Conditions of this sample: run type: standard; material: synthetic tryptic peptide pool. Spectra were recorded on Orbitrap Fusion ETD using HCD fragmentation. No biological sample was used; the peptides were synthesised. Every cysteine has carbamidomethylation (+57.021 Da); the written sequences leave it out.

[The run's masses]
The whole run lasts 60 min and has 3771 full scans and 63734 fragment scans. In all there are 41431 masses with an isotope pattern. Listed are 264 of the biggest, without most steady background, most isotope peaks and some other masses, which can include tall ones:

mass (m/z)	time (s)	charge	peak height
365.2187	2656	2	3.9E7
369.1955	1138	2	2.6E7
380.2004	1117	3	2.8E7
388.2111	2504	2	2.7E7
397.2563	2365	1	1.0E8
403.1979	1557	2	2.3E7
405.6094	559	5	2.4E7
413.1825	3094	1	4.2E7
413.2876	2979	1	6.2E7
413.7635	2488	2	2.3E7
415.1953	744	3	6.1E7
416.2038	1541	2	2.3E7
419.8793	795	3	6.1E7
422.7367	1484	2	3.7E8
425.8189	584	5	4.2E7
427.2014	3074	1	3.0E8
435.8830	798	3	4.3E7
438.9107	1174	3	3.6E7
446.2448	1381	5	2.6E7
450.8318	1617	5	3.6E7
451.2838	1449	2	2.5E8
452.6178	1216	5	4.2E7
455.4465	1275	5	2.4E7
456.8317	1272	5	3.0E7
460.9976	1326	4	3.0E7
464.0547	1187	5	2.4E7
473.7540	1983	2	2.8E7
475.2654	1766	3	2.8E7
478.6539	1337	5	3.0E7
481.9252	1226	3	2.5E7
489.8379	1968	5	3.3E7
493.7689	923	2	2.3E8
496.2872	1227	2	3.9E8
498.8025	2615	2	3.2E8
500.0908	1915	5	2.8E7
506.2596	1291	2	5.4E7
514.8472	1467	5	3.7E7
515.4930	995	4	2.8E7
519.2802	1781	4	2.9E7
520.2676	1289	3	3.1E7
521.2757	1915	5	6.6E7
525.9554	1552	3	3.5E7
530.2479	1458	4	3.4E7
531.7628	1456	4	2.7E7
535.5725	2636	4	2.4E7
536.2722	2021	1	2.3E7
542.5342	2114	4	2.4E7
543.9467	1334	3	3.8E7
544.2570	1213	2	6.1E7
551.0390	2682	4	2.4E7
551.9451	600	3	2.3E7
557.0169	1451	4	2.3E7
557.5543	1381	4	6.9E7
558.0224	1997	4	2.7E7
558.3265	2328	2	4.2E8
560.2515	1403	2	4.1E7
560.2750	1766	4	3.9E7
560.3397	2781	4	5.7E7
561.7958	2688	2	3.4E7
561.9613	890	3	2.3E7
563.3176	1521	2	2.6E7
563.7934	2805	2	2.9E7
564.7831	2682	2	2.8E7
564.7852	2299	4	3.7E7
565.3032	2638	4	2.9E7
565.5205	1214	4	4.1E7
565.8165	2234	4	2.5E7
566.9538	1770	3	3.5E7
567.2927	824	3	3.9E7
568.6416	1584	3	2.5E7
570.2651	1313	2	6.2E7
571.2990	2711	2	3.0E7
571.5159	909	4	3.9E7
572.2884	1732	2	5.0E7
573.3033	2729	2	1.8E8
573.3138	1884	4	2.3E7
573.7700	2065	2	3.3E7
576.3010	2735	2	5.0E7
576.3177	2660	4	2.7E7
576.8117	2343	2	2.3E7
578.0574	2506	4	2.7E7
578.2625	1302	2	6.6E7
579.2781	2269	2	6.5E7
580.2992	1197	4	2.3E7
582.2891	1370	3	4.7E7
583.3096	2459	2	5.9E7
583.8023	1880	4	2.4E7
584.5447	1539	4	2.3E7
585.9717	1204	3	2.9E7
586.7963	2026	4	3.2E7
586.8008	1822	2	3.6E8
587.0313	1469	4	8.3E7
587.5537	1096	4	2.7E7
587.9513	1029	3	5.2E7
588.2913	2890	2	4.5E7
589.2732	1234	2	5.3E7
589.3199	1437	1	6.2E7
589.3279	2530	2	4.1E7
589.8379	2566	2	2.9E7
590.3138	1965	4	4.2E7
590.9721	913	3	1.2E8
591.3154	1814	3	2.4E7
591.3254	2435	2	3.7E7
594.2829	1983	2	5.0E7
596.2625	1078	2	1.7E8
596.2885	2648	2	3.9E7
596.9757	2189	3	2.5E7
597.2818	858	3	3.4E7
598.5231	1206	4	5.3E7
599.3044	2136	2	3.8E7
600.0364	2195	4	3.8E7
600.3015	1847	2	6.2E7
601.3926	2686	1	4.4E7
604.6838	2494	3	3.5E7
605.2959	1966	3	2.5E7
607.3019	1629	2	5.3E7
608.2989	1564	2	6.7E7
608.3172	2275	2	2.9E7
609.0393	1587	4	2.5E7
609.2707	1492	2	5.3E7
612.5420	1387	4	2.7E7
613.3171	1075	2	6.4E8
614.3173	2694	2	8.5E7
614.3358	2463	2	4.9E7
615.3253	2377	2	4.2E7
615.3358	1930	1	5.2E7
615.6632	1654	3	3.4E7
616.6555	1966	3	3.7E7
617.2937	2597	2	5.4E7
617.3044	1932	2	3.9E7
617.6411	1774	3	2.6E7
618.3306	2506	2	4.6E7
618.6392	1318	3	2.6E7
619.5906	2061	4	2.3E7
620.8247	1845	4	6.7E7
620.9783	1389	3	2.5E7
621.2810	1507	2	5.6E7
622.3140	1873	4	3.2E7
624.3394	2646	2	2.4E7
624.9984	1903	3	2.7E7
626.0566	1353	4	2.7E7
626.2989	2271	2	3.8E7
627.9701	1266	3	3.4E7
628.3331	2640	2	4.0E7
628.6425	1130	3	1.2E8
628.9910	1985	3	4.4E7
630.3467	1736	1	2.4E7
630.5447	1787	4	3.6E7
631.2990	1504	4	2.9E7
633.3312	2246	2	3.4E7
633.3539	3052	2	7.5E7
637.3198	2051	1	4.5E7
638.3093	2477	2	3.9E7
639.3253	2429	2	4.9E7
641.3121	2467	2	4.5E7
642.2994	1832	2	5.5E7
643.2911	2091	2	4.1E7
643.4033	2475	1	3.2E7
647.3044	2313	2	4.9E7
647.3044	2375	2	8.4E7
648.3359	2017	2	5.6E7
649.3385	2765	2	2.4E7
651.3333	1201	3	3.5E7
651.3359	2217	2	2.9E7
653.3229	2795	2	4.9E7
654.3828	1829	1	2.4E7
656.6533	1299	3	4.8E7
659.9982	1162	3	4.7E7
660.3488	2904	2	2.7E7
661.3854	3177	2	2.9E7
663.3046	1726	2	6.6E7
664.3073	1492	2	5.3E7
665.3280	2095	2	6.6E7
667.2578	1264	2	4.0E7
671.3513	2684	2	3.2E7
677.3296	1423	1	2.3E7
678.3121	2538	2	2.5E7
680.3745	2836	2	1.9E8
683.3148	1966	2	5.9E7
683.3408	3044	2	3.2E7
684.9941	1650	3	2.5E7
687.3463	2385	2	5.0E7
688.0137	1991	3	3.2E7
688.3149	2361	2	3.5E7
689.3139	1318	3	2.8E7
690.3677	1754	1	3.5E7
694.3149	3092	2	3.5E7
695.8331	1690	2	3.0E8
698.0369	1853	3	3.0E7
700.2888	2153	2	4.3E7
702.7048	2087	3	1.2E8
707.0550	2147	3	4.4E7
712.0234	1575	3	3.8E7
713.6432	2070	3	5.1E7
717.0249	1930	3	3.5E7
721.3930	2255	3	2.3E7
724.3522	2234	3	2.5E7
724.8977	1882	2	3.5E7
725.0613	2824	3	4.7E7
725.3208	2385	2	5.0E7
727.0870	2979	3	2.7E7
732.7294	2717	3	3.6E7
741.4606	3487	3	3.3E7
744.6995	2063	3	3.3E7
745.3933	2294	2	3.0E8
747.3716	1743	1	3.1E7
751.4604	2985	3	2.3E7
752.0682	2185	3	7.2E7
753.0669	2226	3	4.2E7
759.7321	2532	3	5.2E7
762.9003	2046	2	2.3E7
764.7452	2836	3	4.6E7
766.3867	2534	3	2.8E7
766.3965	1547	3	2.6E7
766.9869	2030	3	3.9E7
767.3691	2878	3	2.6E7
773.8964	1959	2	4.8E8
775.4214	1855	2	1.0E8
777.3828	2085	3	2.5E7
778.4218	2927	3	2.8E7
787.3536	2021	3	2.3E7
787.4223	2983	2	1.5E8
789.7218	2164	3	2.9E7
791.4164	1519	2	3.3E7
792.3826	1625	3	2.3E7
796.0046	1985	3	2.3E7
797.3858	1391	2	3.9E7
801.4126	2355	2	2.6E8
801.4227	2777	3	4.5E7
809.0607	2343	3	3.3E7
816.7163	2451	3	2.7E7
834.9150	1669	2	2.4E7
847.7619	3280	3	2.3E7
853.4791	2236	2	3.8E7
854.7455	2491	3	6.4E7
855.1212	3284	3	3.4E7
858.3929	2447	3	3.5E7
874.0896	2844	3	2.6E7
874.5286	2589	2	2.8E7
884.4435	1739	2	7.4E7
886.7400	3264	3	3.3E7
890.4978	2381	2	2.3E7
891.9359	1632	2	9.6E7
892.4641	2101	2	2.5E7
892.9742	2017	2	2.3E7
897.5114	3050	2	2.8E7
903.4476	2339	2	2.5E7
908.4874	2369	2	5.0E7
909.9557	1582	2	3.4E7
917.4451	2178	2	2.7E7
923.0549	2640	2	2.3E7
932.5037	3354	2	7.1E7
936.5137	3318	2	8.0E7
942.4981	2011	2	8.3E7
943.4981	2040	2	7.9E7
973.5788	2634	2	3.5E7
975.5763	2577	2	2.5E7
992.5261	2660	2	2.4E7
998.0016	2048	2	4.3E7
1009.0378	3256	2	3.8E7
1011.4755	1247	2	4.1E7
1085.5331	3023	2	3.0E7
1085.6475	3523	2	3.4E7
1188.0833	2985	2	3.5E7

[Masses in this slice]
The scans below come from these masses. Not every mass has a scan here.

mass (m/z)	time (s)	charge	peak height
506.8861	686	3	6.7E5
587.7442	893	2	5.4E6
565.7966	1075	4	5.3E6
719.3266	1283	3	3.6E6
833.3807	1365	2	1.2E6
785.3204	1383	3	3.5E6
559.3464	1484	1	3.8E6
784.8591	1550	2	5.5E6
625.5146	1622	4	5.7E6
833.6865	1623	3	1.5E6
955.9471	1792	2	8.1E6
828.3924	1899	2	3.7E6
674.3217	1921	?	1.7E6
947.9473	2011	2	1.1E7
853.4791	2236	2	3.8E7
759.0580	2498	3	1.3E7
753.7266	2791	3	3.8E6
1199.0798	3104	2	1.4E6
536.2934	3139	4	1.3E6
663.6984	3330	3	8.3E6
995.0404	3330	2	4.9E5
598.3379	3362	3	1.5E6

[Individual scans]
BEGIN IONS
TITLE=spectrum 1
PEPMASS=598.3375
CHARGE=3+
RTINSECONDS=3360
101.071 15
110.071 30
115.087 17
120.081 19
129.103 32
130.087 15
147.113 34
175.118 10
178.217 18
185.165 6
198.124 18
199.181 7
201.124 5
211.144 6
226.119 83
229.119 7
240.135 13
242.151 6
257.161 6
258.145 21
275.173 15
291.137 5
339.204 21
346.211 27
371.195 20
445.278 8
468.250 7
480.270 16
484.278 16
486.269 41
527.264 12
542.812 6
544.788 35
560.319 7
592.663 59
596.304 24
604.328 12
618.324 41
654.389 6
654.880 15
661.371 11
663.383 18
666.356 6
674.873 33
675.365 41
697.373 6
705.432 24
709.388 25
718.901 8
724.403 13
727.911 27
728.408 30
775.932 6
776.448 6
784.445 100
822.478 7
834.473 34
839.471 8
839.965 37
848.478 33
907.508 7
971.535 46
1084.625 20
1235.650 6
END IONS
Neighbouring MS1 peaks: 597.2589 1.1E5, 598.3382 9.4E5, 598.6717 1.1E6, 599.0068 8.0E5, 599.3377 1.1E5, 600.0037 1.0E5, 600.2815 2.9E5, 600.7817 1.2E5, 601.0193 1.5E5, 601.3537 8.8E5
Peptide call: PQIEQIIHEFLVAQK, 0.99
Annotated peaks:
147.11	y1+ +K
275.17	y2+ +Q
346.21	y3+ +A
445.28	y4+ +V
705.43	y6+ +FL
834.47	y7+ +E
971.54	y8+ +H
486.27	y8++
1084.63	y9+ +I
542.81	y9++
663.38	y11++ +QI
727.91	y12++ +E
784.45	y13++ +I
848.48	y14++ +Q
226.12	b2+ +PQ
339.20	b3+ +I
468.25	b4+ +E
596.30	b5+ +Q
709.39	b6+ +I
822.48	b7+ +I
480.27	b8++ +H
544.79	b9++ +E
1235.65	b10+ +F
618.32	b10++
674.87	b11++ +L
724.40	b12++ +V
129.10	y1-H2O+
130.09	y1-NH3+
257.16	y2-H2O+
258.15	y2-NH3+
654.39	y11-H2O++
654.88	y11-NH3++
718.90	y12-H2O++
775.93	y13-NH3++
839.47	y14-H2O++
839.97	y14-NH3++
666.36	b11-NH3++
198.12	a2+
592.66	prec-NH3+++
242.15	internal QI
371.20	internal QIE
484.28	internal IEQI
527.26	internal IHEF
101.07	imm(Q)
110.07	imm(H)
120.08	imm(F)
675.37	b11++ isotope
728.41	y12++ isotope

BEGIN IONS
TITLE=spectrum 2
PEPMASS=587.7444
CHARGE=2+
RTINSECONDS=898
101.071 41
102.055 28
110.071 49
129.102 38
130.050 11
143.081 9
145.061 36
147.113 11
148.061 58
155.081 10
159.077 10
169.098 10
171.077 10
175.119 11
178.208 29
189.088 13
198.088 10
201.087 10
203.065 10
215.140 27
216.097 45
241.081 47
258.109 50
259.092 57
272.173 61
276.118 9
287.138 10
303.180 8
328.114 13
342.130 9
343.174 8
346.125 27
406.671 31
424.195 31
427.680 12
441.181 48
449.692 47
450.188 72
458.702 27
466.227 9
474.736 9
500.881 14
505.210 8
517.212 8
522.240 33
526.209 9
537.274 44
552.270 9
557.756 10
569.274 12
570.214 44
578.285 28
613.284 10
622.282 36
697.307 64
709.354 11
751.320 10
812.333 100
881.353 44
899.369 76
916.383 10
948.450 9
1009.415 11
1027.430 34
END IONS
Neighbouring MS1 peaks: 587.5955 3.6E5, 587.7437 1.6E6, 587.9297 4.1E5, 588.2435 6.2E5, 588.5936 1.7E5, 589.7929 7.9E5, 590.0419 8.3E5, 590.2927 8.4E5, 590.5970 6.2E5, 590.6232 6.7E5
Peptide call: SGAAHLCDSQE, 0.99
Annotated peaks:
148.06	y1+ +E
276.12	y2+ +Q
145.06	b2+ +SG
216.10	b3+ +A
287.14	b4+ +A
424.20	b5+ +H
537.27	b6+ +L
697.31	b7+ +C
812.33	b8+ +D
406.67	b8++
899.37	b9+ +S
450.19	b9++
1027.43	b10+ +Q
130.05	y1-H2O+
258.11	y2-H2O+
259.09	y2-NH3+
346.13	y3-NH3+
198.09	b3-H2O+
881.35	b9-H2O+
441.18	b9-H2O++
1009.42	b10-H2O+
505.21	b10-H2O++
143.08	internal AA
203.07	internal DS
526.21	internal HLCD
101.07	imm(Q)
102.06	imm(E)
110.07	imm(H)

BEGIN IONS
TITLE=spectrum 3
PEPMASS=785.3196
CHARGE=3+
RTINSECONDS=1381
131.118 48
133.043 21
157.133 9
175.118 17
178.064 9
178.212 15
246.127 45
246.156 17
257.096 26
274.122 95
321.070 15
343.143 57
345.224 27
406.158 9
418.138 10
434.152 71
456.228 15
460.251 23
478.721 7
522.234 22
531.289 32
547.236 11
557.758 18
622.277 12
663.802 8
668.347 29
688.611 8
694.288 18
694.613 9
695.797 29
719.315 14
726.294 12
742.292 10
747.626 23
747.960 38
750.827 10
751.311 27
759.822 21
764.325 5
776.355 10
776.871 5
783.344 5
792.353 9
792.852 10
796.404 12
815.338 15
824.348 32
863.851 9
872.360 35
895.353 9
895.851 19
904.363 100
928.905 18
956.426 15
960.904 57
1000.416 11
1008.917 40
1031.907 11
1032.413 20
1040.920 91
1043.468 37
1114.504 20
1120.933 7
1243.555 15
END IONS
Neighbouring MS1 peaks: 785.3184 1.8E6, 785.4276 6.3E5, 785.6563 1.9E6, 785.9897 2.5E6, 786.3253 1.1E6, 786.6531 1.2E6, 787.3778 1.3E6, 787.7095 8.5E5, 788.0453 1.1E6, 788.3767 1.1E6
Peptide call: LCCLCEQM[Oxidation]EASCQHADVAR, 0.99
Annotated peaks:
175.12	y1+ +R
246.16	y2+ +A
345.22	y3+ +V
460.25	y4+ +D
531.29	y5+ +A
668.35	y6+ +H
796.40	y7+ +Q
956.43	y8+ +C
478.72	y8++
1043.47	y9+ +S
522.23	y9++
1114.50	y10+ +A
557.76	y10++
1243.56	y11+ +E
622.28	y11++
695.80	y12++ +M[Oxidation]
759.82	y13++ +Q
824.35	y14++ +E
904.36	y15++ +C
960.90	y16++ +L
1040.92	y17++ +C
694.29	y17+++
1120.93	y18++ +C
747.63	y18+++
274.12	b2+ +LC
434.15	b3+ +C
547.24	b4+ +L
663.80	y12-CH4SO++
750.83	y13-H2O++
751.31	y13-NH3++
792.35	y14-CH4SO++
815.34	y14-H2O++
872.36	y15-CH4SO++
895.35	y15-H2O++
895.85	y15-NH3++
928.91	y16-CH4SO++
1008.92	y17-CH4SO++
1031.91	y17-H2O++
1032.41	y17-NH3++
246.13	a2+
406.16	a3+
321.07	internal CC
418.14	internal CEQ
133.04	imm(C(cam))
694.61	y17+++ isotope
747.96	y18+++ isotope
792.85	y14-CH4SO++ isotope

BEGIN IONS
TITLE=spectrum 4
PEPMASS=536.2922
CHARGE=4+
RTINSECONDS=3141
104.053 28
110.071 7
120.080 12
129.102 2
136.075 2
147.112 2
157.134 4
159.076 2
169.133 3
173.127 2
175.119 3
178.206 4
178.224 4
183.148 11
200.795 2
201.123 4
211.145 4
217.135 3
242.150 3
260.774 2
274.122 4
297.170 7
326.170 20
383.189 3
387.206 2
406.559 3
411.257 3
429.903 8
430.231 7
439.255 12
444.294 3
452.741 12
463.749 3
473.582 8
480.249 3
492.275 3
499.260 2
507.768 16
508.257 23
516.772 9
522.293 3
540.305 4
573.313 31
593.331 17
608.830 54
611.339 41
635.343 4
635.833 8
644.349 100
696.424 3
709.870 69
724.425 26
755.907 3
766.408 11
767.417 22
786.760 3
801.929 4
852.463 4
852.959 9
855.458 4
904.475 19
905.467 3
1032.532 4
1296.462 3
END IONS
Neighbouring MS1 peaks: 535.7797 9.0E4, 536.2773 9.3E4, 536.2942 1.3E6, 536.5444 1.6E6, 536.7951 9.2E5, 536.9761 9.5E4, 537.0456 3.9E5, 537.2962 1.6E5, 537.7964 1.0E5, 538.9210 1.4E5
Peptide call: PLDITALMAAIQHGHEAVVR, 0.99
Annotated peaks:
175.12	y1+ +R
444.29	y4+ +AVV
767.42	y7+ +GHE
904.48	y8+ +H
452.74	y8++
1032.53	y9+ +Q
516.77	y9++
608.83	y11++ +AI
644.35	y12++ +A
429.90	y12+++
709.87	y13++ +M
473.58	y13+++
766.41	y14++ +L
801.93	y15++ +A
852.46	y16++ +T
211.15	b2+ +PL
326.17	b3+ +D
439.26	b4+ +I
540.31	b5+ +T
611.34	b6+ +A
724.43	b7+ +L
855.46	b8+ +M
507.77	y9-H2O++
508.26	y9-NH3++
635.34	y12-H2O++
635.83	y12-NH3++
522.29	b5-H2O+
593.33	b6-H2O+
183.15	a2+
411.26	a4+
696.42	a7+
242.15	internal IQ
274.12	internal MAA
387.21	internal ALMA
104.05	imm(M)
110.07	imm(H)
430.23	y12+++ isotope
905.47	y8+ isotope

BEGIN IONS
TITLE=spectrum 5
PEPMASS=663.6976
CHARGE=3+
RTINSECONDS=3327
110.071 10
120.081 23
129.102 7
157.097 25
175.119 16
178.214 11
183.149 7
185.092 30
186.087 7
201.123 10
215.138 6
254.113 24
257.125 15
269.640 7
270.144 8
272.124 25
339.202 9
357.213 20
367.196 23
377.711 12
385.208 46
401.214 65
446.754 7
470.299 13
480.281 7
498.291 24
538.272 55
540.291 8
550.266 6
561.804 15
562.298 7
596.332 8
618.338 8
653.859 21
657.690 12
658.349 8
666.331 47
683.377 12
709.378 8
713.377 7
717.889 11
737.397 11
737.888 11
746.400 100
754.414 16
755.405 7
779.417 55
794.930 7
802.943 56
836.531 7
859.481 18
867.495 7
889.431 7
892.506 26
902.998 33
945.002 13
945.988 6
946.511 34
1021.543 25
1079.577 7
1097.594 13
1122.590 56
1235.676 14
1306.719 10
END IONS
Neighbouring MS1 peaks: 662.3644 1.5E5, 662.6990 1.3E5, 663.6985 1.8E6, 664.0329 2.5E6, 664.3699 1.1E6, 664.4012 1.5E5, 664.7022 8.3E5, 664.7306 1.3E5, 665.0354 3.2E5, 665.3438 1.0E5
Peptide call: PSSLIGQALTEILQHPER, 0.99
Annotated peaks:
175.12	y1+ +R
401.21	y3+ +PE
538.27	y4+ +H
269.64	y4++
666.33	y5+ +Q
779.42	y6+ +L
892.51	y7+ +I
446.75	y7++
1021.54	y8+ +E
1122.59	y9+ +T
561.80	y9++
1235.68	y10+ +L
618.34	y10++
1306.72	y11+ +A
653.86	y11++
717.89	y12++ +Q
746.40	y13++ +G
802.94	y14++ +I
859.48	y15++ +L
903.00	y16++ +S
946.51	y17++ +S
185.09	b2+ +PS
272.12	b3+ +S
385.21	b4+ +L
498.29	b5+ +I
683.38	b7+ +GQ
754.41	b8+ +A
867.50	b9+ +L
1097.59	b11+ +TE
794.93	b15++
709.38	y12-NH3++
737.89	y13-NH3++
254.11	b3-H2O+
367.20	b4-H2O+
480.28	b5-H2O+
1079.58	b11-H2O+
157.10	a2+
357.21	a4+
470.30	a5+
657.69	prec-H2O+++
186.09	internal GQ
201.12	internal SL
215.14	internal LT
257.13	internal GQA
110.07	imm(H)
562.30	y9++ isotope
755.41	b8+ isotope

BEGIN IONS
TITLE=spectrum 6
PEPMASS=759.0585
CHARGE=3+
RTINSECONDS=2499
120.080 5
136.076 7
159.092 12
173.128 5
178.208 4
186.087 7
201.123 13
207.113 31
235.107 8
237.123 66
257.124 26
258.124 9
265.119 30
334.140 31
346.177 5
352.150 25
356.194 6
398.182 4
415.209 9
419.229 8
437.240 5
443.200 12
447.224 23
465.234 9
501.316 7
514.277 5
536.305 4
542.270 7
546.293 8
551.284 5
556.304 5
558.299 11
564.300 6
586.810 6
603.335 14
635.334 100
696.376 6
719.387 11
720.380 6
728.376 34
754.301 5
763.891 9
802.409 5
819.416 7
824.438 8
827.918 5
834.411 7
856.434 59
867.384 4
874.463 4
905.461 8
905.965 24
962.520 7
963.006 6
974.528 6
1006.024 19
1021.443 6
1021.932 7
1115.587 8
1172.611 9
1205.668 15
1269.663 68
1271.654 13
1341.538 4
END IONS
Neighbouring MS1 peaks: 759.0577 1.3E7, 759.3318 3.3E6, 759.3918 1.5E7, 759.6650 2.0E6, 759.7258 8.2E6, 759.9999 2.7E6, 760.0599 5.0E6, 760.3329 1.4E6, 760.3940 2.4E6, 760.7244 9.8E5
Peptide call: TYSLVGQAWPGPLADM[Oxidation]APTRK, 0.99
Annotated peaks:
501.32	y4+
719.39	y6+ +M[Oxidation]A
834.41	y7+ +D
905.46	y8+ +A
1115.59	y10+ +PL
558.30	y10++
1172.61	y11+ +G
586.81	y11++
1269.66	y12+ +P
635.33	y12++
728.38	y13++ +W
763.89	y14++ +A
827.92	y15++ +Q
856.43	y16++ +G
905.97	y17++ +V
962.52	y18++ +L
1006.02	y19++ +S
265.12	b2+ +TY
352.15	b3+ +S
465.23	b4+ +L
564.30	b5+ +V
1205.67	y12-CH4SO+
603.34	y12-CH4SO++
696.38	y13-CH4SO++
819.42	y15-NH3++
824.44	y16-CH4SO++
334.14	b3-H2O+
447.22	b4-H2O+
546.29	b5-H2O+
802.41	b8-H2O+
237.12	a2+
437.24	a4+
536.31	a5+
173.13	internal SL-CO
186.09	internal GQ
201.12	internal SL
257.12	internal GQA
258.12	internal AW
356.19	internal VGQA
443.20	internal GQAW
551.28	internal PGPLAD
136.08	imm(Y)
159.09	imm(W)
720.38	y6+ isotope
963.01	y18++ isotope

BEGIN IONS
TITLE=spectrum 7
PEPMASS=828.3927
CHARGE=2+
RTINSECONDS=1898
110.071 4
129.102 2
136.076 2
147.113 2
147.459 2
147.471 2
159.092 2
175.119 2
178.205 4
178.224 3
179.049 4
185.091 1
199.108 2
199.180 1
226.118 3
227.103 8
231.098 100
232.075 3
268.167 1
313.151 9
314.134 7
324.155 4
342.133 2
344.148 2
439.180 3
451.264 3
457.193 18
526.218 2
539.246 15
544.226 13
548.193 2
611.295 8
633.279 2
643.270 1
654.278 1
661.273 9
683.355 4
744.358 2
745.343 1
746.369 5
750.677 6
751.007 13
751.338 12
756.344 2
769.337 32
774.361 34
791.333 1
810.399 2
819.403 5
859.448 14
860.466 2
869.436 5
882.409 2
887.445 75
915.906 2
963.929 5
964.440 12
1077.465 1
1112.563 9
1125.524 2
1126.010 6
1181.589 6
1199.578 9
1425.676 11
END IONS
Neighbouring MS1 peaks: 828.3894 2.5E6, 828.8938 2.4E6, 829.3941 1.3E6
Peptide call: LISHCYIPQSPEPD, 0.99
Annotated peaks:
231.10	y2+ +PD
457.19	y4+ +PE
544.23	y5+ +S
769.34	y7+ +PQ
882.41	y8+ +I
451.26	b4+
611.30	b5+ +C
774.36	b6+ +Y
887.45	b7+ +I
1112.56	b9+ +PQ
1199.58	b10+ +S
1425.68	b12+ +PE
342.13	y3-H2O+
439.18	y4-H2O+
526.22	y5-H2O+
654.28	y6-H2O+
751.34	y7-H2O+
756.34	b6-H2O+
869.44	b7-H2O+
1181.59	b10-H2O+
199.18	a2+
746.37	a6+
859.45	a7+
185.09	internal SP
199.11	internal PE-CO
226.12	internal PQ
227.10	internal PE
313.15	internal PQS
314.13	internal SPE
324.16	internal PEP
539.25	internal PQSPE
548.19	internal SHCY
110.07	imm(H)
136.08	imm(Y)
860.47	a7+ isotope

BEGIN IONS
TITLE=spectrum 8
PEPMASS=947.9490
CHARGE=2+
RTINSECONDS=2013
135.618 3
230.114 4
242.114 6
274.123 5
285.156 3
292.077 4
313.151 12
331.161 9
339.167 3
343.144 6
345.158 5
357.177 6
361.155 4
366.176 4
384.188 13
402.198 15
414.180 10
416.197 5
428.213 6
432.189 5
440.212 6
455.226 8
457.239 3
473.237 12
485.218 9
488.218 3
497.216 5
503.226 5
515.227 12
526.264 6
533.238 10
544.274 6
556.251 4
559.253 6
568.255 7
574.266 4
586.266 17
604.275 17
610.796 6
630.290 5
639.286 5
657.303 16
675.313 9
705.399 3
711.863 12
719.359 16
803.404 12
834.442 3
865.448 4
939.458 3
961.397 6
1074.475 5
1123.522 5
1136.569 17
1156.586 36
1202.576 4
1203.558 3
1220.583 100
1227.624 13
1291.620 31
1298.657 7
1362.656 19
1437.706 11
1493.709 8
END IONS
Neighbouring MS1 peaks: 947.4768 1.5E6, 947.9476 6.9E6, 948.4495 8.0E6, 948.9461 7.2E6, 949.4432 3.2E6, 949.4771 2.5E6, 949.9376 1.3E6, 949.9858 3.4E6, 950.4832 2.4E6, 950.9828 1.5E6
Peptide call: ATSAAMAAPSSDEAM[Oxidation]NLIK, 0.90
Annotated peaks:
705.40	y6+
834.44	y7+ +E
1123.52	y10+ +SSD
1220.58	y11+ +P
610.80	y11++
1291.62	y12+ +A
1362.66	y13+ +A
1493.71	y14+ +M
331.16	b4+
402.20	b5+ +A
533.24	b6+ +M
604.28	b7+ +A
675.31	b8+ +A
1156.59	y11-CH4SO+
1202.58	y11-H2O+
1203.56	y11-NH3+
1227.62	y12-CH4SO+
1298.66	y13-CH4SO+
242.11	b3-H2O+
313.15	b4-H2O+
384.19	b5-H2O+
515.23	b6-H2O+
586.27	b7-H2O+
657.30	b8-H2O+
230.11	internal SAA
274.12	internal AAM
345.16	internal AAMA
361.16	internal SAAM

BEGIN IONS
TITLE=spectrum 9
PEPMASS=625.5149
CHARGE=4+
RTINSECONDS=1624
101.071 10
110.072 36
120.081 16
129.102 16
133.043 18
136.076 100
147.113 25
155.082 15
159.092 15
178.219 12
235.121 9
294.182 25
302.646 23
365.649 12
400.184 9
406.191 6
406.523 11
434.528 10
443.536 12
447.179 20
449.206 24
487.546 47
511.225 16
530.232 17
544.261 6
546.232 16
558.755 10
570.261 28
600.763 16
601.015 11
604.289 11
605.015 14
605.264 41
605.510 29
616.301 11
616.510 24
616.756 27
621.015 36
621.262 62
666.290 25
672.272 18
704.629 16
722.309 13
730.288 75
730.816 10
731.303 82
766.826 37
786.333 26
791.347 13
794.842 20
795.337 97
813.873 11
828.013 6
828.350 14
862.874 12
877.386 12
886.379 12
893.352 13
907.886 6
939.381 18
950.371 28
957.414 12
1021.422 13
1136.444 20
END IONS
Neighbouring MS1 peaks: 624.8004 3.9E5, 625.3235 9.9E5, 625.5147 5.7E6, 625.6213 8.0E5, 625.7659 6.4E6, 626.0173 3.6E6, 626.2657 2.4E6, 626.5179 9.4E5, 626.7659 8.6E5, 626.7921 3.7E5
Peptide call: QATSPHWSTHTEDAGYCM[Oxidation]EFK, 0.99
Annotated peaks:
147.11	y1+ +K
294.18	y2+ +F
570.26	y4+ +M[Oxidation]E
730.29	y5+ +C
365.65	y5++
893.35	y6+ +Y
447.18	y6++
950.37	y7+ +G
1021.42	y8+ +A
1136.44	y9+ +D
939.38	y15++
672.27	y16+++ +H
704.63	y17+++ +P
129.10	y1-H2O+
406.19	y3-NH3+
666.29	y5-CH4SO+
886.38	y7-CH4SO+
957.41	y8-CH4SO+
604.29	b6-H2O+
605.26	b6-NH3+
302.65	b6-H2O++
791.35	b7-NH3+
877.39	b8-H2O+
558.76	b10-NH3++
730.82	b13-H2O++
731.30	b13-NH3++
766.83	b14-NH3++
794.84	b15-H2O++
795.34	b15-NH3++
101.07	a1+
621.02	prec-H2O++++
621.26	prec-NH3++++
235.12	internal PH
110.07	imm(H)
120.08	imm(F)
133.04	imm(C(cam))
136.08	imm(Y)
159.09	imm(W)

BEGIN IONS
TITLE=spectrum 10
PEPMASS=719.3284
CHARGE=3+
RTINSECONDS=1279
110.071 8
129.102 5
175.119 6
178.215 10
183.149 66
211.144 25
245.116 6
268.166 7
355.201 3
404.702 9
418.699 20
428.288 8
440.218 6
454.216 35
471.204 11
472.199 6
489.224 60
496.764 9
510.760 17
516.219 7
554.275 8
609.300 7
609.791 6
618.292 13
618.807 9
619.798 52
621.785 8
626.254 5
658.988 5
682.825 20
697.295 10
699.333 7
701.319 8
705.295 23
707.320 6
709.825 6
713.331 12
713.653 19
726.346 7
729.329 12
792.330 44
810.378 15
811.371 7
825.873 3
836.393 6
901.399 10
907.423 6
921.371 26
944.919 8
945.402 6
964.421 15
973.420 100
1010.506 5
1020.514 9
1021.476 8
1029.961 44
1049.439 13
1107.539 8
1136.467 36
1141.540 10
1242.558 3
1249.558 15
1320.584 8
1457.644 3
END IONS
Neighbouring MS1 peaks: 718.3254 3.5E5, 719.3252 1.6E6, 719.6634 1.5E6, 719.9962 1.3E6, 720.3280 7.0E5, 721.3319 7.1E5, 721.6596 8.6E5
Peptide call: PLGSTQDHALSQESSEPGCR, 0.99
Annotated peaks:
175.12	y1+ +R
489.22	y4+ +PGC
245.12	y4++
705.30	y6+ +SE
792.33	y7+ +S
921.37	y8+ +E
1049.44	y9+ +Q
1136.47	y10+ +S
1249.56	y11+ +L
1320.58	y12+ +A
1457.64	y13+ +H
729.33	y13++
901.40	y16++ +TQD
944.92	y17++ +S
973.42	y18++ +G
1029.96	y19++ +L
211.14	b2+ +PL
268.17	b3+ +G
355.20	b4+ +S
699.33	b7+ +TQD
836.39	b8+ +H
418.70	b8++
907.42	b9+ +A
454.22	b9++
1020.51	b10+ +L
510.76	b10++
1107.54	b11+ +S
554.28	b11++
682.83	b13++ +QE
726.35	b14++ +S
472.20	y4-NH3+
516.22	y9-H2O++
964.42	y18-H2O++
609.30	b12-H2O++
609.79	b12-NH3++
825.87	b16-NH3++
183.15	a2+
713.33	prec-H2O+++
713.65	prec-NH3+++
110.07	imm(H)

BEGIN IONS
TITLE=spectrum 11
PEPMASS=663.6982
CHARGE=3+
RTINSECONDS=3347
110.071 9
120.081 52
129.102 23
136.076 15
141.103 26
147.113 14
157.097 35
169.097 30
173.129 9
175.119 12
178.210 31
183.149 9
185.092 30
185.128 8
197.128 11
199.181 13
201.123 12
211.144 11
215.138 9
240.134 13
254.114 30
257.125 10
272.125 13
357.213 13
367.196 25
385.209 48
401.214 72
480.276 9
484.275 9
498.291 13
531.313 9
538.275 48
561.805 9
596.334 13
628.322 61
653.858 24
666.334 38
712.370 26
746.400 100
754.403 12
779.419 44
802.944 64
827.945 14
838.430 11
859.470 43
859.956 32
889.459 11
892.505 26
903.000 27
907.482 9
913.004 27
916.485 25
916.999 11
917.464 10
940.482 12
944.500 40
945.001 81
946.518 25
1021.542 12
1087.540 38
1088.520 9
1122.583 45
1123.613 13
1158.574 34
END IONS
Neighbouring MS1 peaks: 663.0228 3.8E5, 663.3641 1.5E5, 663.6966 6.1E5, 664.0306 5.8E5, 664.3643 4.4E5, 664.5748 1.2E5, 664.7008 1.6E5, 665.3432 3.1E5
Same precursor as scan 5 and at about the same time. Recurring here: scan 5's y8+, y9+, y9++, y11++, y13++, y14++, y16++ and y17++.
Peptide call: PSSLIGQALTEILQHPER, 0.99
Annotated peaks:
175.12	y1+ +R
401.21	y3+ +PE
538.28	y4+ +H
666.33	y5+ +Q
779.42	y6+ +L
892.51	y7+ +I
1021.54	y8+ +E
1122.58	y9+ +T
561.81	y9++
653.86	y11++ +AL
746.40	y13++ +GQ
802.94	y14++ +I
903.00	y16++ +SL
946.52	y17++ +S
185.09	b2+ +PS
272.13	b3+ +S
385.21	b4+ +L
498.29	b5+ +I
754.40	b8+ +GQA
254.11	b3-H2O+
367.20	b4-H2O+
480.28	b5-H2O+
157.10	a2+
357.21	a4+
173.13	internal SL-CO
185.13	internal AL
197.13	internal LT-H2O
201.12	internal SL
215.14	internal LT
257.13	internal GQA
484.28	internal EILQ
110.07	imm(H)

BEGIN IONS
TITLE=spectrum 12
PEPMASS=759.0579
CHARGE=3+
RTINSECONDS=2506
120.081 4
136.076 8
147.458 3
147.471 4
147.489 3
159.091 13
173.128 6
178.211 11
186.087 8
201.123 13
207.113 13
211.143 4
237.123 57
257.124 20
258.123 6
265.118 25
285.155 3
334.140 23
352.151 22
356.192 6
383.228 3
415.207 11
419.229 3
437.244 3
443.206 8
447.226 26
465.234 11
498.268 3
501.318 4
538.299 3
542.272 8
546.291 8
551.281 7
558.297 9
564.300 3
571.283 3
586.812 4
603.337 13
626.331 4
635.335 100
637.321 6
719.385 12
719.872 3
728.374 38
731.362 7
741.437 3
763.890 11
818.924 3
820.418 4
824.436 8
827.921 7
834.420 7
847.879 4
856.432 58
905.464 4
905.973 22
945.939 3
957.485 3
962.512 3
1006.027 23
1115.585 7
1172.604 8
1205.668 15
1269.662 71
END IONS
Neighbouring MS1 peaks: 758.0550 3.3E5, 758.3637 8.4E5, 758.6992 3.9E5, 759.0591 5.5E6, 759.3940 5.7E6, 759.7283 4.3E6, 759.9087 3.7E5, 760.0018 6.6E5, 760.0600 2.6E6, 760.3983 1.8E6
Same precursor as scan 6 and at about the same time. Recurring here: scan 6's y12++, y13++, y14++, y15++, y16++, y17++, y18++ and y19++.
Peptide call: TYSLVGQAWPGPLADM[Oxidation]APTRK, 0.99
Annotated peaks:
501.32	y4+
719.39	y6+ +M[Oxidation]A
834.42	y7+ +D
905.46	y8+ +A
1115.59	y10+ +PL
558.30	y10++
1172.60	y11+ +G
586.81	y11++
1269.66	y12+ +P
635.34	y12++
728.37	y13++ +W
763.89	y14++ +A
827.92	y15++ +Q
856.43	y16++ +G
905.97	y17++ +V
962.51	y18++ +L
1006.03	y19++ +S
265.12	b2+ +TY
352.15	b3+ +S
465.23	b4+ +L
564.30	b5+ +V
820.42	b8+ +GQA
1205.67	y12-CH4SO+
603.34	y12-CH4SO++
626.33	y12-H2O++
719.87	y13-NH3++
818.92	y15-H2O++
824.44	y16-CH4SO++
334.14	b3-H2O+
447.23	b4-H2O+
546.29	b5-H2O+
731.36	b7-H2O+
237.12	a2+
437.24	a4+
173.13	internal SL-CO
186.09	internal GQ
201.12	internal SL
211.14	internal PL
257.12	internal GQA
258.12	internal AW
285.16	internal VGQ
356.19	internal VGQA
443.21	internal GQAW
551.28	internal PGPLAD
136.08	imm(Y)
159.09	imm(W)

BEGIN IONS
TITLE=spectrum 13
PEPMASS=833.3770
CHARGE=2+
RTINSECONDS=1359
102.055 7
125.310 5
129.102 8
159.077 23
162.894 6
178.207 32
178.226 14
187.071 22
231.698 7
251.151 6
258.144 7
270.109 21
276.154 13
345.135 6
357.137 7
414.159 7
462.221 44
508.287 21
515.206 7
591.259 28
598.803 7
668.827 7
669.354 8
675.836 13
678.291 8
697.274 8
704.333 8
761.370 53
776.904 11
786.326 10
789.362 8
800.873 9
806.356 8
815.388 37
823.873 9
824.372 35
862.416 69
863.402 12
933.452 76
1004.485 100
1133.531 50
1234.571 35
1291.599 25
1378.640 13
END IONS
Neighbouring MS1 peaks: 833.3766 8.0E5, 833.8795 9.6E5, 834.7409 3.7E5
Peptide call: EASSGTEAATGLEGEEK, 0.99
Annotated peaks:
276.15	y2+ +EK
462.22	y4+ +GE
591.26	y5+ +E
704.33	y6+ +L
761.37	y7+ +G
862.42	y8+ +T
933.45	y9+ +A
1004.49	y10+ +A
1133.53	y11+ +E
1234.57	y12+ +T
1291.60	y13+ +G
1378.64	y14+ +S
129.10	y1-H2O+
258.14	y2-H2O+
270.11	b3-H2O+
357.14	b4-H2O+
414.16	b5-H2O+
515.21	b6-H2O+
786.33	b9-H2O+
102.06	a1+
824.37	prec-H2O++
159.08	internal AS
187.07	internal EG

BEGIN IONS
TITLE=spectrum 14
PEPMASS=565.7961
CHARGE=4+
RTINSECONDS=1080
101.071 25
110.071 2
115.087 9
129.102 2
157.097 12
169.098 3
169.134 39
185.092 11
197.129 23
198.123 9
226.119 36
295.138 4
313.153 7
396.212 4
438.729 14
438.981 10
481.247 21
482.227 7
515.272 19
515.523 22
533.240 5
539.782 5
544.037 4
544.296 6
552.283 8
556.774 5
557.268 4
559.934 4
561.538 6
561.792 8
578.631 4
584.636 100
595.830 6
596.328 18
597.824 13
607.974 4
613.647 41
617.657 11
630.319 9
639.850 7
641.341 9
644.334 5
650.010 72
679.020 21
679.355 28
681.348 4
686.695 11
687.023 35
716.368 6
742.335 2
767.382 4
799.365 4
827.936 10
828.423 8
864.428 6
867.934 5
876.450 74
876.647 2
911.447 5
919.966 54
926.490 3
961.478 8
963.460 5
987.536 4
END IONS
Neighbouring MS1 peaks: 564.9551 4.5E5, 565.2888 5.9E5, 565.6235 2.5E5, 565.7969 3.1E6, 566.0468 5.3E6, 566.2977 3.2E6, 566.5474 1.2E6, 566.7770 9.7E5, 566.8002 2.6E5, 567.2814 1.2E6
Peptide call: PQPVPSPRPQSQPPHSSPSPR, 0.70
Annotated peaks:
630.32	y6+
767.38	y7+ +H
864.43	y8+ +P
961.48	y9+ +P
481.25	y9++
827.94	y15++
552.28	y15+++
919.97	y17++ +PS
613.65	y17+++
679.02	y19+++ +PV
226.12	b2+ +PQ
544.30	b15+++
911.45	y17-NH3++
641.34	b12-H2O++
198.12	a2+
561.54	prec-NH3++++
295.14	internal PQS-H2O
313.15	internal PQS
101.07	imm(Q)
110.07	imm(H)
561.79	prec-NH3++++ isotope
679.36	y19+++ isotope

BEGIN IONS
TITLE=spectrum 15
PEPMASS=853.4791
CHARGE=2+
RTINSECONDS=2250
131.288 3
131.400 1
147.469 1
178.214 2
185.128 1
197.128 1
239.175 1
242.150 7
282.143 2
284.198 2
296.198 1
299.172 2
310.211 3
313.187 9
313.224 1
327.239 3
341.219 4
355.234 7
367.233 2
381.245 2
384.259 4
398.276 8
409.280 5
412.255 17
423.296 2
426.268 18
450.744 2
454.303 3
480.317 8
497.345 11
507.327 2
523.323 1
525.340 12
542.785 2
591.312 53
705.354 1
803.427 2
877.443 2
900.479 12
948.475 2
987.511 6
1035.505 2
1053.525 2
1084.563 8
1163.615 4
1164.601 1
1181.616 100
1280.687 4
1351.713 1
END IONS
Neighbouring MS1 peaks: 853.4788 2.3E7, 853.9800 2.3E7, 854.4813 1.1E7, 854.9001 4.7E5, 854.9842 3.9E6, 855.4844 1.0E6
Peptide call: ALGLAVPPSPPSAATAASK, 0.99
Annotated peaks:
803.43	y9+
900.48	y10+ +P
450.74	y10++
987.51	y11+ +S
1084.56	y12+ +P
542.79	y12++
1181.62	y13+ +P
591.31	y13++
1280.69	y14+ +V
1351.71	y15+ +A
185.13	b2+ +AL
242.15	b3+ +G
355.23	b4+ +L
426.27	b5+ +A
525.34	b6+ +V
1163.62	y13-H2O+
507.33	b6-H2O+
327.24	a4+
398.28	a5+
497.35	a6+
197.13	internal VP
282.14	internal PPS
284.20	internal LGL
341.22	internal GLAV
381.25	internal LAVP
1164.60	y13-H2O+ isotope

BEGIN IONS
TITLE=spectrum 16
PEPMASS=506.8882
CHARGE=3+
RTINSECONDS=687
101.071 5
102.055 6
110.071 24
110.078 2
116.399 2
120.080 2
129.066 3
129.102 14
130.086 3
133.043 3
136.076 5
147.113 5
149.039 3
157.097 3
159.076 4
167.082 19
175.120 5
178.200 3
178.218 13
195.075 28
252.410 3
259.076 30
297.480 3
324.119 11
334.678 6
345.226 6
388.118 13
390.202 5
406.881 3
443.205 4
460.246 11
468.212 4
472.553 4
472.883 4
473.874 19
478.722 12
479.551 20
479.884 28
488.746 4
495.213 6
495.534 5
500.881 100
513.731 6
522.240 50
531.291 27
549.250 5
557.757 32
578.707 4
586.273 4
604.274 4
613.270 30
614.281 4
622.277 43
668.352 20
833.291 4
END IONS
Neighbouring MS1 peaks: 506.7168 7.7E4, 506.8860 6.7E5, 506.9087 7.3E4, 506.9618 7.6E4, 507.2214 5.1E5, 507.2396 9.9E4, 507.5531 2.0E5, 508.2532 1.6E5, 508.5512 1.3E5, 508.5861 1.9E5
Against scan 3, the neutral mass is about 835.29 Da lighter. Shared peaks include scan 3's y3+, y4+, y5+, y6+, y8++, y9++, y10++ and y11++.
Peptide call: QM[Oxidation]EASCQHADVAR, 0.99
Annotated peaks:
175.12	y1+ +R
345.23	y3+ +VA
460.25	y4+ +D
531.29	y5+ +A
668.35	y6+ +H
334.68	y6++
478.72	y8++ +CQ
522.24	y9++ +S
557.76	y10++ +A
622.28	y11++ +E
513.73	y9-NH3++
549.25	y10-NH3++
613.27	y11-H2O++
259.08	b2-NH3+
388.12	b3-NH3+
833.29	b7-H2O+
578.71	b10-H2O++
101.07	a1+
500.88	prec-H2O+++
159.08	internal AS
102.06	imm(E)
110.07	imm(H)
133.04	imm(C(cam))

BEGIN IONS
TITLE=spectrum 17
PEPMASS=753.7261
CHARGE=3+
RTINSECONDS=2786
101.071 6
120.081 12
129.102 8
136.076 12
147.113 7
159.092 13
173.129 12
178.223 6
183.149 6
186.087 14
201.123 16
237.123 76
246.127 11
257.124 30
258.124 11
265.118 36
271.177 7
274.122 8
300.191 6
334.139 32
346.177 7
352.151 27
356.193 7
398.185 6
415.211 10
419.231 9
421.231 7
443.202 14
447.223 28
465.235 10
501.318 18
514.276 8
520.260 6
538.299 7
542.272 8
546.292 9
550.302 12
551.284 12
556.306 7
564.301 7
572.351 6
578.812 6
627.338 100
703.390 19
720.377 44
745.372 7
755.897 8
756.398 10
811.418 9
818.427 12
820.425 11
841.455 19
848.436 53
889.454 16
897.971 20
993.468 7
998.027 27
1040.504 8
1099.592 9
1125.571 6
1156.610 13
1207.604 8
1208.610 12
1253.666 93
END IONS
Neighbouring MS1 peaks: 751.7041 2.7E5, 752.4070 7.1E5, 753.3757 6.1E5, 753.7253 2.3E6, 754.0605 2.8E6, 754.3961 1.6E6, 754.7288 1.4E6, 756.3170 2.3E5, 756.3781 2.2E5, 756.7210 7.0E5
Against scan 12, the neutral mass is about 16.00 Da lighter. The peaks in common include that scan's b2+, b3+, b4+, b5+, b8+ and y4+. Shifted by that mass, divided by the ion's charge: that scan's y6+ to 703.39, y7+ to 818.43, y8+ to 889.45, y10+ to 1099.59, y10++ to 550.30.
Peptide call: TYSLVGQAWPGPLADMAPTRK, 0.99
Annotated peaks:
147.11	y1+ +K
501.32	y4+ +PTR
572.35	y5+ +A
703.39	y6+ +M
818.43	y7+ +D
889.45	y8+ +A
1099.59	y10+ +PL
550.30	y10++
1156.61	y11+ +G
578.81	y11++
1253.67	y12+ +P
627.34	y12++
720.38	y13++ +W
755.90	y14++ +A
848.44	y16++ +GQ
897.97	y17++ +V
998.03	y19++ +SL
265.12	b2+ +TY
352.15	b3+ +S
465.24	b4+ +L
564.30	b5+ +V
820.43	b8+ +GQA
129.10	y1-H2O+
811.42	y15-NH3++
334.14	b3-H2O+
447.22	b4-H2O+
546.29	b5-H2O+
237.12	a2+
173.13	internal SL-CO
186.09	internal GQ
201.12	internal SL
257.12	internal GQA
258.12	internal AW
300.19	internal SLV
356.19	internal VGQA
443.20	internal GQAW
551.28	internal PGPLAD
101.07	imm(Q)
136.08	imm(Y)
159.09	imm(W)
756.40	y14++ isotope

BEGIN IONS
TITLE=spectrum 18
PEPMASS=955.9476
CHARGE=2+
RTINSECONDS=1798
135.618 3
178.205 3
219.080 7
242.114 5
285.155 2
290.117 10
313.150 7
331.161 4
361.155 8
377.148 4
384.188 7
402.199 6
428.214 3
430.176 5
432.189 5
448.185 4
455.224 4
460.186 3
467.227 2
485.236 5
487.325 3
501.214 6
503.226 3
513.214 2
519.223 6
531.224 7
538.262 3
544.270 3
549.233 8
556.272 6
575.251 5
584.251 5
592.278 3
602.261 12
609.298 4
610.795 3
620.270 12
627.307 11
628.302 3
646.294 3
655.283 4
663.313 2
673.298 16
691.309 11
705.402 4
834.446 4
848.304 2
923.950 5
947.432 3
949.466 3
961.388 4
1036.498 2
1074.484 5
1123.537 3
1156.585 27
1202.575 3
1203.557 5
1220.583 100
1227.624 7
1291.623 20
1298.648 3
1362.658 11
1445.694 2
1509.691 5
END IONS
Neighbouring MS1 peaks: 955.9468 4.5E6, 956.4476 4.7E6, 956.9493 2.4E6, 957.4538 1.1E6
Relative to scan 8, the neutral mass is about 16.00 Da heavier. Recurring here: scan 8's b5+, y6+, y7+, y10+, y11+, y11++, y12+ and y13+. Shifted by that mass: that scan's b6+ to 549.23, b7+ to 620.27, b8+ to 691.31, y14+ to 1509.69.
Peptide call: ATSAAM[Oxidation]AAPSSDEAM[Oxidation]NLIK, 0.99
Annotated peaks:
487.33	y4+
705.40	y6+ +AM[Oxidation]
834.45	y7+ +E
949.47	y8+ +D
1036.50	y9+ +S
1123.54	y10+ +S
1220.58	y11+ +P
610.80	y11++
1291.62	y12+ +A
1362.66	y13+ +A
1509.69	y14+ +M[Oxidation]
331.16	b4+
402.20	b5+ +A
549.23	b6+ +M[Oxidation]
620.27	b7+ +A
691.31	b8+ +A
1156.59	y11-CH4SO+
1202.58	y11-H2O+
1203.56	y11-NH3+
1227.62	y12-CH4SO+
1298.65	y13-CH4SO+
1445.69	y14-CH4SO+
242.11	b3-H2O+
313.15	b4-H2O+
384.19	b5-H2O+
485.24	b6-CH4SO+
531.22	b6-H2O+
556.27	b7-CH4SO+
602.26	b7-H2O+
627.31	b8-CH4SO+
673.30	b8-H2O+
592.28	a7+
663.31	a8+
923.95	prec-CH4SO++
947.43	prec-NH3++
219.08	internal AM[Oxidation]
290.12	internal AAM[Oxidation]
361.16	internal AAM[Oxidation]A
377.15	internal SAAM[Oxidation]
628.30	b8-CH4SO+ isotope

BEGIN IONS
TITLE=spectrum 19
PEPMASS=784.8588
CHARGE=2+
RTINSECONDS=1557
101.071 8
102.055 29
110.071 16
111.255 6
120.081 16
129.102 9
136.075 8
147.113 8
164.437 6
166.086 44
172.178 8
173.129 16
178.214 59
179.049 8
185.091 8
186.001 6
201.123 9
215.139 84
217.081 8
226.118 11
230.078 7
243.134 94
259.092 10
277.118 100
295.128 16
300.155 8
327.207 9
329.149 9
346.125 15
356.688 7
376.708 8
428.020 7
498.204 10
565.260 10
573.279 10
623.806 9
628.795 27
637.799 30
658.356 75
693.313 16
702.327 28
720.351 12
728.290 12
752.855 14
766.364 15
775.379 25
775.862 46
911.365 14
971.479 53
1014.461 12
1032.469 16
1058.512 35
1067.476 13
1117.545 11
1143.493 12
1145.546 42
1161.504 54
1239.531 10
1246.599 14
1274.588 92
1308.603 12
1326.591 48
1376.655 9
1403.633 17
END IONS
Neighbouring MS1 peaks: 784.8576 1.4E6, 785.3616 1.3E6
Peptide call: LESTARPSESSEEF, 0.99
Annotated peaks:
166.09	y1+ +F
295.13	y2+ +E
911.37	y8+
1067.48	y9+ +R
1239.53	y11+ +TA
1326.59	y12+ +S
243.13	b2+ +LE
658.36	b6+
971.48	b9+ +PSE
1058.51	b10+ +S
1145.55	b11+ +S
573.28	b11++
1274.59	b12+ +E
637.80	b12++
1403.63	b13+ +E
702.33	b13++
277.12	y2-H2O+
628.80	b12-H2O++
693.31	b13-H2O++
215.14	a2+
1117.55	a11+
1246.60	a12+
775.86	prec-H2O++
185.09	internal PS
217.08	internal ES
259.09	internal EE
346.13	internal SEE
102.06	imm(E)
120.08	imm(F)

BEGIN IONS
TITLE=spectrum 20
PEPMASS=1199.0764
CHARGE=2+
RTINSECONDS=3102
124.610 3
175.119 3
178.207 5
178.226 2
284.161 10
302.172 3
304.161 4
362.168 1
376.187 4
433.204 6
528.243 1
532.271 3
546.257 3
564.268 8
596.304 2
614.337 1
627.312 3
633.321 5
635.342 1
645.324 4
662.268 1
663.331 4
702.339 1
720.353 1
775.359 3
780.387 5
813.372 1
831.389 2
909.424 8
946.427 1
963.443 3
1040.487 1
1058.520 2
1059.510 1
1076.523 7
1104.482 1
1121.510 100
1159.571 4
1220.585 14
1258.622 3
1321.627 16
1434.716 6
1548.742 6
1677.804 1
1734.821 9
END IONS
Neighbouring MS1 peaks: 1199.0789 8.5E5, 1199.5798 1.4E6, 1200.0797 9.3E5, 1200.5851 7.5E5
Peptide call: STIFDVGENLTVPDEFTVEER, 0.99
Annotated peaks:
175.12	y1+ +R
304.16	y2+ +E
433.20	y3+ +E
532.27	y4+ +V
633.32	y5+ +T
780.39	y6+ +F
909.42	y7+ +E
1121.51	y9+ +PD
1220.59	y10+ +V
1321.63	y11+ +T
1434.72	y12+ +L
1548.74	y13+ +N
1677.80	y14+ +E
1734.82	y15+ +G
302.17	b3+ +STI
564.27	b5+ +FD
663.33	b6+ +V
720.35	b7+ +G
963.44	b9+ +EN
1076.52	b10+ +L
1104.48	y9-NH3+
284.16	b3-H2O+
546.26	b5-H2O+
645.32	b6-H2O+
702.34	b7-H2O+
831.39	b8-H2O+
946.43	b9-NH3+
1058.52	b10-H2O+
1059.51	b10-NH3+
1159.57	b11-H2O+
1258.62	b12-H2O+
635.34	a6+
362.17	internal FDV
376.19	internal IFD

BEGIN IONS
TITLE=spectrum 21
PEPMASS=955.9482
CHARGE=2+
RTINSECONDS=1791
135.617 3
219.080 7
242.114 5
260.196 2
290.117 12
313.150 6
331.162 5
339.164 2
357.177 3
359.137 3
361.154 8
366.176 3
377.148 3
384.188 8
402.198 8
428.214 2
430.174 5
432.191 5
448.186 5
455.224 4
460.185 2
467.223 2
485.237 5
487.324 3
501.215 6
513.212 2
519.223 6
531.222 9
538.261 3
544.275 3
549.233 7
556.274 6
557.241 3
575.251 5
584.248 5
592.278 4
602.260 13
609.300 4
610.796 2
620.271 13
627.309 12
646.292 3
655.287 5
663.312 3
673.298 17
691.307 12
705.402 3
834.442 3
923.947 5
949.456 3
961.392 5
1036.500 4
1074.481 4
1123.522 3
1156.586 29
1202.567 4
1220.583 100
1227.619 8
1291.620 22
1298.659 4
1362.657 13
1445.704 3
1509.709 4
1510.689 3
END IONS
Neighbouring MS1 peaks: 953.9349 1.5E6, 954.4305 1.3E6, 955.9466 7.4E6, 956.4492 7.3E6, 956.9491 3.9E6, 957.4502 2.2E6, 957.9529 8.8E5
The same precursor as scan 18 and at about the same time. Recurring here: that scan's y7+, y8+, y9+, y10+, y11+, y11++, y12+ and y13+.
Peptide call: ATSAAM[Oxidation]AAPSSDEAM[Oxidation]NLIK, 0.99
Annotated peaks:
260.20	y2+ +IK
487.32	y4+ +NL
705.40	y6+ +AM[Oxidation]
834.44	y7+ +E
949.46	y8+ +D
1036.50	y9+ +S
1123.52	y10+ +S
1220.58	y11+ +P
610.80	y11++
1291.62	y12+ +A
1362.66	y13+ +A
331.16	b4+
402.20	b5+ +A
549.23	b6+ +M[Oxidation]
620.27	b7+ +A
691.31	b8+ +A
1156.59	y11-CH4SO+
1202.57	y11-H2O+
1227.62	y12-CH4SO+
1298.66	y13-CH4SO+
1445.70	y14-CH4SO+
242.11	b3-H2O+
313.15	b4-H2O+
384.19	b5-H2O+
485.24	b6-CH4SO+
531.22	b6-H2O+
556.27	b7-CH4SO+
602.26	b7-H2O+
627.31	b8-CH4SO+
673.30	b8-H2O+
592.28	a7+
663.31	a8+
923.95	prec-CH4SO++
219.08	internal AM[Oxidation]
290.12	internal AAM[Oxidation]
361.15	internal AAM[Oxidation]A
377.15	internal SAAM[Oxidation]

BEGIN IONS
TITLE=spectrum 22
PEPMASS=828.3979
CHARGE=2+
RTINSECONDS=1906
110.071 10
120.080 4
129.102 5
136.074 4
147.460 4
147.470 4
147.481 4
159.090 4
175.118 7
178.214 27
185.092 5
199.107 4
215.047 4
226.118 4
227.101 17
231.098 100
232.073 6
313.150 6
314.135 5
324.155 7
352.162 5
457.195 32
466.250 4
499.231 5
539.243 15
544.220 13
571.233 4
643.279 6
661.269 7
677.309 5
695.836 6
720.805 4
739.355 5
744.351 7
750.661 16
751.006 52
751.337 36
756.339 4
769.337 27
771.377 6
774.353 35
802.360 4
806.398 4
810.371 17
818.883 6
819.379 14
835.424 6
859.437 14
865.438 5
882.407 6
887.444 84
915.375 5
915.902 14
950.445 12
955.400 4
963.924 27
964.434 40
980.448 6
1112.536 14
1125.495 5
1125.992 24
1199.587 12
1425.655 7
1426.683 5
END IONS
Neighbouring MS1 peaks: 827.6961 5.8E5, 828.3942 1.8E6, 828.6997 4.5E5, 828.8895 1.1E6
Same precursor as scan 7 and at about the same time. Shared peaks include that scan's b7+, b10+, b12+, y2+, y4+, y5+, y7+ and y8+.
Peptide call: LISHCYIPQSPEPD, 0.60
Annotated peaks:
231.10	y2+ +PD
457.20	y4+ +PE
544.22	y5+ +S
769.34	y7+ +PQ
882.41	y8+ +I
774.35	b6+
887.44	b7+ +I
1112.54	b9+ +PQ
1199.59	b10+ +S
1425.66	b12+ +PE
751.34	y7-H2O+
756.34	b6-H2O+
859.44	a7+
819.38	prec-H2O++
185.09	internal SP
199.11	internal PE-CO
226.12	internal PQ
227.10	internal PE
313.15	internal PQS
314.14	internal SPE
324.16	internal PEP
539.24	internal PQSPE
110.07	imm(H)
136.07	imm(Y)

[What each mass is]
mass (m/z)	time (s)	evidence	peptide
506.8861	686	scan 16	QM[Oxidation]EASCQHADVAR
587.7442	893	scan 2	SGAAHLCDSQE
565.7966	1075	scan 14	PQPVPSPRPQSQPPHSSPSPR (uncertain)
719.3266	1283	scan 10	PLGSTQDHALSQESSEPGCR
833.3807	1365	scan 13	EASSGTEAATGLEGEEK
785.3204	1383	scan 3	LCCLCEQM[Oxidation]EASCQHADVAR
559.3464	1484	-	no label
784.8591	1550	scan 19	LESTARPSESSEEF
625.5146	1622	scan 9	QATSPHWSTHTEDAGYCM[Oxidation]EFK
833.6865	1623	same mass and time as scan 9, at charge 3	QATSPHWSTHTEDAGYCM[Oxidation]EFK
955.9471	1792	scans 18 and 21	ATSAAM[Oxidation]AAPSSDEAM[Oxidation]NLIK
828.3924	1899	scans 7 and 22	LISHCYIPQSPEPD
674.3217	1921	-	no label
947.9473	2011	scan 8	ATSAAMAAPSSDEAM[Oxidation]NLIK
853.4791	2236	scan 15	ALGLAVPPSPPSAATAASK
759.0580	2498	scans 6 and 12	TYSLVGQAWPGPLADM[Oxidation]APTRK
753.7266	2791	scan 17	TYSLVGQAWPGPLADMAPTRK
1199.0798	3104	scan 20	STIFDVGENLTVPDEFTVEER
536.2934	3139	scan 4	PLDITALMAAIQHGHEAVVR
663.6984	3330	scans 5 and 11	PSSLIGQALTEILQHPER
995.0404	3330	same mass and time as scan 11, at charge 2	PSSLIGQALTEILQHPER
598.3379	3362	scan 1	PQIEQIIHEFLVAQK